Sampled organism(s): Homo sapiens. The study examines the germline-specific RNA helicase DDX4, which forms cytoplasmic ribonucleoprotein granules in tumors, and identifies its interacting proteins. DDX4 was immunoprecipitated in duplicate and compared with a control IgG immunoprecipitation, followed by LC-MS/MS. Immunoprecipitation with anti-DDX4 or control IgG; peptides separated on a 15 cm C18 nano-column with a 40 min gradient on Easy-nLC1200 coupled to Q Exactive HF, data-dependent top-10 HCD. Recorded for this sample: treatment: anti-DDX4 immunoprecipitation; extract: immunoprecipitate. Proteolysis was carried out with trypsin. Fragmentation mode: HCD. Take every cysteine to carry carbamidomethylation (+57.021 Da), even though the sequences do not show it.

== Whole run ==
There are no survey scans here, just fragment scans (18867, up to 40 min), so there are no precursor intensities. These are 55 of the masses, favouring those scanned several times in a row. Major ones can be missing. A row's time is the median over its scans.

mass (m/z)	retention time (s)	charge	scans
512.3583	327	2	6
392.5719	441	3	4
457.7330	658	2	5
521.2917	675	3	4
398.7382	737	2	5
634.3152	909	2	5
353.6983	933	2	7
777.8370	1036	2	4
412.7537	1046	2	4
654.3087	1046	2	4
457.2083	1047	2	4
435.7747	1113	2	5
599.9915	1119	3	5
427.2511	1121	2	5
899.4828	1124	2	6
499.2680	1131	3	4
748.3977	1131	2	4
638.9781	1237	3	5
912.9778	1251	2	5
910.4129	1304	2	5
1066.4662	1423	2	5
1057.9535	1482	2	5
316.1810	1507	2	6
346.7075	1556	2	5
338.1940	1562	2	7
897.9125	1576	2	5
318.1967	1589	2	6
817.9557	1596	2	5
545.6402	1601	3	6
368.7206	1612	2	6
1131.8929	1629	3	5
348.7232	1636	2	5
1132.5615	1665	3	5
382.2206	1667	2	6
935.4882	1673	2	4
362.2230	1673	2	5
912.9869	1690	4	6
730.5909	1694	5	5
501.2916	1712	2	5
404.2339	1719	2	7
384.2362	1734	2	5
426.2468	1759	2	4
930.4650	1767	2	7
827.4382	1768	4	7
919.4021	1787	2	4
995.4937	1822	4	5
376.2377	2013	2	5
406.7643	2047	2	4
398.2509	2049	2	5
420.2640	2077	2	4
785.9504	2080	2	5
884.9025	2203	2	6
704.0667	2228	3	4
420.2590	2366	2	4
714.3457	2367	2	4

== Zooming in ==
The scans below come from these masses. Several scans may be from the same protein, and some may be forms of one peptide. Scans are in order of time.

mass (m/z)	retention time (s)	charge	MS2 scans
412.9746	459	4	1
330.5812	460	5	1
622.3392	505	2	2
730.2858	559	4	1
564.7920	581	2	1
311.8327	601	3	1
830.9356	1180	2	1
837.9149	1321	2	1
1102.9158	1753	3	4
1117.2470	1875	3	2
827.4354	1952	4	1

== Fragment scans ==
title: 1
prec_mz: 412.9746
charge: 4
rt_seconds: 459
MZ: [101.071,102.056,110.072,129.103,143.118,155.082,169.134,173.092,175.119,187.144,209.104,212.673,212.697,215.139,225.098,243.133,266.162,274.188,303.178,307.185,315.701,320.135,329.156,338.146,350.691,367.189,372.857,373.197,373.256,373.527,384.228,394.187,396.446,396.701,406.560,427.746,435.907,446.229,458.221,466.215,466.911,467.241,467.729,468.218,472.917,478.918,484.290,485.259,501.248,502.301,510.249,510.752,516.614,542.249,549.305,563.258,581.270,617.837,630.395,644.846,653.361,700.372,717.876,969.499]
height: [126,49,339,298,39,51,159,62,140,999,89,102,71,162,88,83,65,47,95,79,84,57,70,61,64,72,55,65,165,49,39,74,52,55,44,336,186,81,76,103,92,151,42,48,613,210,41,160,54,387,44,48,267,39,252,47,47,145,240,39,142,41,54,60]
Peptide call: TLEAHKDSHKEVVR, confident, 99%
Assignments: 102.056 imm. E, 110.072 imm. H, 175.119 y1, 187.144 a2, 209.104 int. AH, 215.139 b2, 225.098 int. SH, 243.133 int. LE, 266.162 int. HK, 274.188 y2, 307.185 y5-NH3²⁺, 315.701 y5²⁺, 320.135 int. EAH-H2O, 338.146 int. EAH, 373.256 y3, 384.228 y6²⁺, 427.746 y7²⁺, 435.907 y11³⁺, 468.218 int. HKDS, 478.918 y12³⁺, 484.290 y4-H2O, 485.259 y8²⁺, 501.248 b9-H2O²⁺, 502.301 y4, 510.249 b9²⁺, 510.752 b9²⁺ iso1, 516.614 y13³⁺, 549.305 y9²⁺, 617.837 y10²⁺, 630.395 y5, 644.846 y11-NH3²⁺, 653.361 y11²⁺, 717.876 y12²⁺

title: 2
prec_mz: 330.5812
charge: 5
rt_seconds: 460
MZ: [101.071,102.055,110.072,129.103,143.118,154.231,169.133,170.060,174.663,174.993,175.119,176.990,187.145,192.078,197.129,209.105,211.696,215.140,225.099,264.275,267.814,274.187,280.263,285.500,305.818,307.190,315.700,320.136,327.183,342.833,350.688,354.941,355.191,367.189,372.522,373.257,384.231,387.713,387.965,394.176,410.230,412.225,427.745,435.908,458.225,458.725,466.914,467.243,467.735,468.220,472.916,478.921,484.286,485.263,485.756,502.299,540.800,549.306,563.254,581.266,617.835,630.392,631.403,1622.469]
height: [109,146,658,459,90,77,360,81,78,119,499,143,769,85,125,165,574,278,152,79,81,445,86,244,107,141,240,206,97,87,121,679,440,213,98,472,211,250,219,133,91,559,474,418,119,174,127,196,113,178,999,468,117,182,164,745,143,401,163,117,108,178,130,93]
Same neutral mass as scan 1, in a different charge state and at about the same time. The peaks in common include that scan's y5²⁺, y6²⁺, y7²⁺, y8²⁺, y9²⁺, y10²⁺, y11³⁺ and y12³⁺.
Peptide call: TLEAHKDSHKEVVR, confident, 99%
Assignments: 102.055 imm. E, 110.072 imm. H, 175.119 y1, 187.145 a2, 197.129 b2-H2O, 209.105 int. AH, 215.140 b2, 225.099 int. SH, 274.187 y2, 285.500 y7³⁺, 307.190 y5-NH3²⁺, 315.700 y5²⁺, 373.257 y3, 384.231 y6²⁺, 412.225 y10³⁺, 427.745 y7²⁺, 435.908 y11³⁺, 468.220 int. HKDS, 478.921 y12³⁺, 484.286 y4-H2O, 485.263 y8²⁺, 502.299 y4, 540.800 y9-NH3²⁺, 549.306 y9²⁺, 617.835 y10²⁺, 630.392 y5

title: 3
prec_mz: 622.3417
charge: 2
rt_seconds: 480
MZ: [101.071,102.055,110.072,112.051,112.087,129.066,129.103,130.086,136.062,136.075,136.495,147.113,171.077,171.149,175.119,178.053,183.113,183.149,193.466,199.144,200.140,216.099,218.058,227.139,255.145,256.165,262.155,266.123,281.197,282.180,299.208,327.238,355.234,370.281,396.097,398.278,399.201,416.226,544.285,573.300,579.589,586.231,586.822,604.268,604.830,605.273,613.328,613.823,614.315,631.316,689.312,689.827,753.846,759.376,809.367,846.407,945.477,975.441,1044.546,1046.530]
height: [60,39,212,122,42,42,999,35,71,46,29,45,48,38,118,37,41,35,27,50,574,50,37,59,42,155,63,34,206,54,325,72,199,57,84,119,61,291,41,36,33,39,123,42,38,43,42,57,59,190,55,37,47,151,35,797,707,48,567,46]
Peptide call: AKVVSQSQPGSR, confident, 99%
Assignments: 101.071 imm. Q, 112.087 imm. R-NH3, 171.149 int. VV-CO, 175.119 y1, 183.113 b2-NH3, 199.144 int. VV, 200.140 b2, 216.099 int. SQ, 262.155 y2, 281.197 b3-H2O, 282.180 b3-NH3, 299.208 b3, 327.238 int. KVV, 370.281 a4, 398.278 b4, 399.201 y4-NH3, 416.226 y4, 544.285 y5, 586.822 y11²⁺, 613.823 p-NH3²⁺, 631.316 y6, 759.376 y7, 846.407 y8, 945.477 y9, 1044.546 y10

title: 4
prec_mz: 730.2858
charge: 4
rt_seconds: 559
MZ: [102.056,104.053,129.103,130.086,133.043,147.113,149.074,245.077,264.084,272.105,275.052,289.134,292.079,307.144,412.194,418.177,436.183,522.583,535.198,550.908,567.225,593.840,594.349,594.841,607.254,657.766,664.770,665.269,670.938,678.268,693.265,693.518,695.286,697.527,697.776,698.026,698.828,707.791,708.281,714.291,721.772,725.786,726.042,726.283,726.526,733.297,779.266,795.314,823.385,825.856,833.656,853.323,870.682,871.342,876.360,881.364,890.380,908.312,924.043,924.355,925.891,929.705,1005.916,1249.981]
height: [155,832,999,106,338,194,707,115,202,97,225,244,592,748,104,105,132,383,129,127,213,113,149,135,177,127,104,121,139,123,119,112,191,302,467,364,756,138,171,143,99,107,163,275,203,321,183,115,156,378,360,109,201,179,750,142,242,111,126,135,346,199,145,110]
Peptide call: unidentified

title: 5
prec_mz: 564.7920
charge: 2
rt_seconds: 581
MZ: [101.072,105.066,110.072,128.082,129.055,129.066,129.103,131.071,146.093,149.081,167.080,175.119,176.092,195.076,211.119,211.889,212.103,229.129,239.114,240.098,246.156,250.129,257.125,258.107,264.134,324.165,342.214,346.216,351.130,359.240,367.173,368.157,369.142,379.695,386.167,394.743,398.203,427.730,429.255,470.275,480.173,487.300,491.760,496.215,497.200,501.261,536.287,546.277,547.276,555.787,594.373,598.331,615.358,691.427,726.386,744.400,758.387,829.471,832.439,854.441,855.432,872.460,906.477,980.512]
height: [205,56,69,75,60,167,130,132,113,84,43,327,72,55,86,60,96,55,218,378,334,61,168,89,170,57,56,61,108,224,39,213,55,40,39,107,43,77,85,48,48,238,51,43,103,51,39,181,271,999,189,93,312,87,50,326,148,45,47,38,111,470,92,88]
Peptide call: QQQEQQLAR, confident, 99%
Assignments: 101.072 a1, 175.119 y1, 229.129 a2, 239.114 b2-H2O, 240.098 b2-NH3, 246.156 y2, 257.125 b2, 258.107 int. QE, 342.214 y3-NH3, 359.240 y3, 367.173 b3-H2O, 368.157 b3-NH3, 386.167 int. QQE, 427.730 y7-H2O²⁺, 470.275 y4-NH3, 487.300 y4, 491.760 y8-H2O²⁺, 496.215 b4-H2O, 497.200 b4-NH3, 555.787 p-H2O²⁺, 598.331 y5-NH3, 615.358 y5, 726.386 y6-H2O, 744.400 y6, 854.441 y7-H2O, 855.432 y7-NH3, 872.460 y7

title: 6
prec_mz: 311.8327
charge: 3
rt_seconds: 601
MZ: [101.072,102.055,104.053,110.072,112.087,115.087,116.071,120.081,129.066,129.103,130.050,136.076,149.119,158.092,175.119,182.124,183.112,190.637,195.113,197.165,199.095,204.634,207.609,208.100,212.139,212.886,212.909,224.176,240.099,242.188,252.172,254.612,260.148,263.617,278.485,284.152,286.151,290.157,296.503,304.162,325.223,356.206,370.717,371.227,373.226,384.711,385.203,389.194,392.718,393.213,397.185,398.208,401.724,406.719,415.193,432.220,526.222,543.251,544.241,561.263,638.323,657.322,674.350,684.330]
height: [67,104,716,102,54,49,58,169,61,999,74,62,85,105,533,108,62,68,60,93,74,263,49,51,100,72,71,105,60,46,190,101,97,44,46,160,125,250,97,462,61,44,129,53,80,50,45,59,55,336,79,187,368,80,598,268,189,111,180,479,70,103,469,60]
Peptide call: MKLEQER, confident, 99%
Assignments: 101.072 imm. Q, 102.055 imm. E, 104.053 imm. M, 112.087 imm. R-NH3, 158.092 y1-NH3, 175.119 y1, 207.609 y3-H2O²⁺, 208.100 y3-NH3²⁺, 242.188 int. KL, 286.151 y2-H2O, 304.162 y2, 371.227 int. KLE, 373.226 b3, 392.718 y6-H2O²⁺, 393.213 y6-NH3²⁺, 401.724 y6²⁺, 415.193 y3-NH3, 432.220 y3, 543.251 y4-H2O, 544.241 y4-NH3, 561.263 y4, 657.322 y5-NH3, 674.350 y5

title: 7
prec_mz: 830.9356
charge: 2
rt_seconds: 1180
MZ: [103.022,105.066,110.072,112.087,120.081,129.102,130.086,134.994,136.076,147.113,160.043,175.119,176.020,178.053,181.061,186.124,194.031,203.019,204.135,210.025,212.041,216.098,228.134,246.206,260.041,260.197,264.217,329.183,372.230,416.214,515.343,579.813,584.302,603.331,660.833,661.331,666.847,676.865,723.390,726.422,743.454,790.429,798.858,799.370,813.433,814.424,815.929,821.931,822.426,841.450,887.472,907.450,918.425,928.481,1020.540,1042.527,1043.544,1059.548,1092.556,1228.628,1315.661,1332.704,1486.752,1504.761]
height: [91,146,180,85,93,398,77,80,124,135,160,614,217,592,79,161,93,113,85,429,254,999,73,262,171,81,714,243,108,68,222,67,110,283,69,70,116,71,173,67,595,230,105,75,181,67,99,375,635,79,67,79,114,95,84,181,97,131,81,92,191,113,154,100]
Peptide call: SQISSVNSDVEALRR, confident, 99%
Assignments: 112.087 imm. R-NH3, 175.119 y1, 216.098 b2, 329.183 b3, 416.214 b4, 515.343 y4, 579.813 y10²⁺, 584.302 b6-H2O, 666.847 y12²⁺, 723.390 y13²⁺, 726.422 y6-NH3, 743.454 y6, 821.931 p-H2O²⁺, 822.426 p-NH3²⁺, 841.450 y7-NH3, 918.425 b9, 928.481 y8-NH3, 1042.527 y9-NH3, 1059.548 y9, 1228.628 y11-NH3, 1315.661 y12-NH3, 1486.752 b14

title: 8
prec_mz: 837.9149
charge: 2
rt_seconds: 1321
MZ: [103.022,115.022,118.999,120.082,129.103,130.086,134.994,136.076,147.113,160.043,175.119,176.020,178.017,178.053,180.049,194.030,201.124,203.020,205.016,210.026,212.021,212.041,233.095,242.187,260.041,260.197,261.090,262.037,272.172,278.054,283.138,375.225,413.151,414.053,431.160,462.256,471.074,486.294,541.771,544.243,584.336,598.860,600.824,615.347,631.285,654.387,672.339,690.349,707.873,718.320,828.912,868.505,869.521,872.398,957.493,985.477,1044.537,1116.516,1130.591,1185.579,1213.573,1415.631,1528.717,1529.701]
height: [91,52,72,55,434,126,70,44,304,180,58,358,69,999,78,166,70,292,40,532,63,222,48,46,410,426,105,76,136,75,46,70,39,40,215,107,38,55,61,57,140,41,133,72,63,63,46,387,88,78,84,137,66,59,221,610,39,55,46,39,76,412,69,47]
Peptide call: MEVDRSPGLPMSDLK, confident, 99%
Assignments: 129.103 y1-H2O, 130.086 y1-NH3, 147.113 y1, 233.095 a2, 242.187 y2-H2O, 260.197 y2, 261.090 b2, 375.225 y3, 431.160 int. PMSD, 462.256 y4, 541.771 b10²⁺, 544.243 int. PMSDL, 600.824 y11²⁺, 631.285 b5, 672.339 y6-H2O, 690.349 y6, 707.873 y13²⁺, 718.320 b6, 828.912 p-H2O²⁺, 872.398 b8, 985.477 b9, 1044.537 y10, 1185.579 a11, 1213.573 b11, 1415.631 b13, 1528.717 b14

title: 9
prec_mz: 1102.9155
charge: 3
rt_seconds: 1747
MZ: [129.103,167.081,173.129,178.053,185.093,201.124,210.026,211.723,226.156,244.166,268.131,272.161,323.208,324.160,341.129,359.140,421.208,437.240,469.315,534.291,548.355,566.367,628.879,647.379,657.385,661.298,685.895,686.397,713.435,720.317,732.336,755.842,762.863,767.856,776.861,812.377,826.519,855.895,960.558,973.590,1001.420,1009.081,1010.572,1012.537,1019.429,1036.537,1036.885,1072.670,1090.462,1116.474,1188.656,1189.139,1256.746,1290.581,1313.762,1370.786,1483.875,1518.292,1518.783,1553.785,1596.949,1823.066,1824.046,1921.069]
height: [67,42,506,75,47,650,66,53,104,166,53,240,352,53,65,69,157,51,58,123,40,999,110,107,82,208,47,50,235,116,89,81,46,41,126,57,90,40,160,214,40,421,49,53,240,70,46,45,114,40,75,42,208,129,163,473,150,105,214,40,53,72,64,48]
Peptide call: TVAPSTCSKPTCPPPELLGGPSVFIFPPKPK, confident, 99%
Assignments: 129.103 y1-H2O, 167.081 int. PS-H2O, 173.129 a2, 185.093 int. PS, 201.124 b2, 226.156 y2-H2O, 244.166 y2, 272.161 b3, 323.208 int. PPK, 341.129 int. PTC-H2O, 359.140 int. PTC, 421.208 int. PPPE, 437.240 int. PPEL, 469.315 y4, 534.291 int. PPPEL, 566.367 y5, 628.879 y11²⁺, 647.379 int. PPPELL, 657.385 y12²⁺, 661.298 int. PSTCSK, 685.895 y13²⁺, 686.397 y13²⁺ iso1, 713.435 y6, 826.519 y7, 855.895 b16²⁺, 960.558 y18²⁺, 973.590 y8, 1009.081 y19²⁺, 1012.537 y28³⁺, 1256.746 y11, 1290.581 b12, 1313.762 y12, 1370.786 y13, 1483.875 y14, 1518.292 y28²⁺, 1518.783 y28²⁺ iso1, 1596.949 y15

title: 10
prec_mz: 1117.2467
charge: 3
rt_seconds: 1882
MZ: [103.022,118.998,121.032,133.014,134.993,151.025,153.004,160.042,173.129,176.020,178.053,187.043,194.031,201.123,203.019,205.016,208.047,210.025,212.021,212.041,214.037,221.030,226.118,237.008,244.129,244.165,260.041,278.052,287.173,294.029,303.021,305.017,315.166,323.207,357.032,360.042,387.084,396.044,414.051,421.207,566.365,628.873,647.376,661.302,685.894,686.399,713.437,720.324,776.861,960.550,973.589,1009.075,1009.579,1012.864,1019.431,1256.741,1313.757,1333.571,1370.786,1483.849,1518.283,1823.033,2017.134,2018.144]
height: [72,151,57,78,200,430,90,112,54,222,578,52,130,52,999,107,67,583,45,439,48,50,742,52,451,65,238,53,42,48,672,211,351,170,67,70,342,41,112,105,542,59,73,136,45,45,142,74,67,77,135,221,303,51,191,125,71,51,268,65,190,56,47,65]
Peptide call: (+43.01)-TVAPSTCSKPTCPPPELLGGPSVFIFPPKPK, tentative, 40%
Assignments: 226.118 b2-H2O, 244.129 b2, 244.165 y2, 287.173 a3, 315.166 b3, 323.207 int. PPK, 421.207 int. PPPE, 566.365 y5, 628.873 y11²⁺, 647.376 int. PPPELL, 685.894 y13²⁺, 686.399 y13²⁺ iso1, 713.437 y6, 960.550 y18²⁺, 973.589 y8, 1009.075 y19²⁺, 1009.579 y19²⁺ iso1, 1256.741 y11, 1313.757 y12, 1333.571 b12, 1370.786 y13, 1483.849 y14, 1518.283 y28²⁺, 1823.033 y17, 2017.134 y19, 2018.144 y19 iso1

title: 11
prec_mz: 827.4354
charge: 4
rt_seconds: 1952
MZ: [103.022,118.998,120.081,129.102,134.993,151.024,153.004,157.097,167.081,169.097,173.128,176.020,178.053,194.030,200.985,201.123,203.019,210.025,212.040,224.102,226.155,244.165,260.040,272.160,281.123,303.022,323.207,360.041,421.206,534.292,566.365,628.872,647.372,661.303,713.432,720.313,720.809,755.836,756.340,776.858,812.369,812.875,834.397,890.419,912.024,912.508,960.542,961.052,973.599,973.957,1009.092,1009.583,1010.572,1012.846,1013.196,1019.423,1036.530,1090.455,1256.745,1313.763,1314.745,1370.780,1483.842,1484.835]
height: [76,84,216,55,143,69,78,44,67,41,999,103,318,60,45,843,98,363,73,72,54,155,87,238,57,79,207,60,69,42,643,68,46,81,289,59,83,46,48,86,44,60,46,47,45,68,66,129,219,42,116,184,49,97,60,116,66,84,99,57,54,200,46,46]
The same neutral mass as scan 9, in a different charge state, but 3 min later. Recurring here: scan 9's b3, y2, y5, y6, y11, y11²⁺, y12 and y13.
Peptide call: TVAPSTCSKPTCPPPELLGGPSVFIFPPKPK, fairly confident, 90%
Assignments: 120.081 imm. F, 129.102 y1-H2O, 169.097 int. AP, 173.128 a2, 201.123 b2, 226.155 y2-H2O, 244.165 y2, 272.160 b3, 323.207 int. PPK, 421.206 int. PPPE, 534.292 int. PPPEL, 566.365 y5, 628.872 y11²⁺, 647.372 int. PPPELL, 713.432 y6, 912.024 y17²⁺, 1256.745 y11, 1313.763 y12, 1370.780 y13

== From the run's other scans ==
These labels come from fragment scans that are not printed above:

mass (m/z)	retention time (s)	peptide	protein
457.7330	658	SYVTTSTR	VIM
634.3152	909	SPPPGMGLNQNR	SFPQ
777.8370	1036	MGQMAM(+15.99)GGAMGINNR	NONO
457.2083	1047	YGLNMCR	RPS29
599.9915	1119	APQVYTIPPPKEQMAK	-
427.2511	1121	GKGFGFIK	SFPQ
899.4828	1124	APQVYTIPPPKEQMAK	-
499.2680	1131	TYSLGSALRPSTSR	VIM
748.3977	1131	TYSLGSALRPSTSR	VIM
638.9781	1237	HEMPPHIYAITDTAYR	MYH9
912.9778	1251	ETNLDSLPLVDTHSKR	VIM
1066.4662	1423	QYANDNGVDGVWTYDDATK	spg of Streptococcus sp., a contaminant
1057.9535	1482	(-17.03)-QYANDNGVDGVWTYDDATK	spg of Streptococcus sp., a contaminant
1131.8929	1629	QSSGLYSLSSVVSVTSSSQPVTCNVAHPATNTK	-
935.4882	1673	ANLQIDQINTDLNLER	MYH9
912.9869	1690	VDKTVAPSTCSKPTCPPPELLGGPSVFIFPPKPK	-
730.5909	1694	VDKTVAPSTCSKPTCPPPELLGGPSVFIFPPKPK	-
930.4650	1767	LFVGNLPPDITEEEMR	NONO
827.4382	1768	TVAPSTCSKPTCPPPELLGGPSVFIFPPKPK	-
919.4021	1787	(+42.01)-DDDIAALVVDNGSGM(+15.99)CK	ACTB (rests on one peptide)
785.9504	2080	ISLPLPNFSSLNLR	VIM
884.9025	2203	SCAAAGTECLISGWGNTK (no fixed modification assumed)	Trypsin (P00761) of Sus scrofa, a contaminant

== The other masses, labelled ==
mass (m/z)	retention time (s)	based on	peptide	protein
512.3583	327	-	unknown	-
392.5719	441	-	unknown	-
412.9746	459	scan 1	TLEAHKDSHKEVVR	CLASP1
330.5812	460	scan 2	TLEAHKDSHKEVVR	CLASP1
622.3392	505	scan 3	AKVVSQSQPGSR	a variant or close relative of CLASP1
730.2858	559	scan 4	unknown	-
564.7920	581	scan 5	QQQEQQLAR	TNRC6B
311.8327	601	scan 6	MKLEQER	ARGLU1
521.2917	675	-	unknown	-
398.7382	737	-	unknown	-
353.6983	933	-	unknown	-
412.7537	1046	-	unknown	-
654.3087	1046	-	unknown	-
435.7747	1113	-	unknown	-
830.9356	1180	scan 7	SQISSVNSDVEALRR	MPRIP
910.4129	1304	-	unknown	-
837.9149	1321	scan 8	MEVDRSPGLPMSDLK	MPRIP
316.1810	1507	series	probably a PEG-type polymer or detergent, one of a series with steps of C2H4O	-
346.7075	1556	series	probably a PEG-type polymer or detergent, one of a series with steps of C2H4O	-
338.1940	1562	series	probably a PEG-type polymer or detergent, one of a series with steps of C2H4O	-
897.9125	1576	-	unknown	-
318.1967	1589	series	probably a PEG-type polymer or detergent, one of a series with steps of C2H4O	-
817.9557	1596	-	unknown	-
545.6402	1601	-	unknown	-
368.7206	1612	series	probably a PEG-type polymer or detergent, one of a series with steps of C2H4O	-
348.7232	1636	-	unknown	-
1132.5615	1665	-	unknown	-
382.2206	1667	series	probably a PEG-type polymer or detergent, one of a series with steps of C2H4O	-
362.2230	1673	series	probably a PEG-type polymer or detergent, one of a series with steps of C2H4O	-
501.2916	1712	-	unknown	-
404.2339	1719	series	probably a PEG-type polymer or detergent, one of a series with steps of C2H4O	-
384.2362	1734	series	probably a PEG-type polymer or detergent, one of a series with steps of C2H4O	-
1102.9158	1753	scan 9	TVAPSTCSKPTCPPPELLGGPSVFIFPPKPK	-
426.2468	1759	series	probably a PEG-type polymer or detergent, one of a series with steps of C2H4O	-
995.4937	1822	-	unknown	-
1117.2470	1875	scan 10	(+43.01)-TVAPSTCSKPTCPPPELLGGPSVFIFPPKPK (only a guess)	-
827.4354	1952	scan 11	TVAPSTCSKPTCPPPELLGGPSVFIFPPKPK	-
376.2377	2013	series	probably a PEG-type polymer or detergent, one of a series with steps of C2H4O	-
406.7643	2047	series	probably a PEG-type polymer or detergent, one of a series with steps of C2H4O	-
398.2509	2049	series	probably a PEG-type polymer or detergent, one of a series with steps of C2H4O	-
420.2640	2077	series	probably a PEG-type polymer or detergent, one of a series with steps of C2H4O	-
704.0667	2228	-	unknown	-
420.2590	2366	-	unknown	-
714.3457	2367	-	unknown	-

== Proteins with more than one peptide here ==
- Scans 1, 2 and 3: 2 peptides of CLIP-associating protein 1 (CLASP1, Q7Z460) or of its close relatives.
- Scans 7 and 8: 2 peptides of Myosin phosphatase Rho-interacting protein (MPRIP, Q6WCQ1). These scans cover residues 614-628 and 793-807 of its 1025 residues.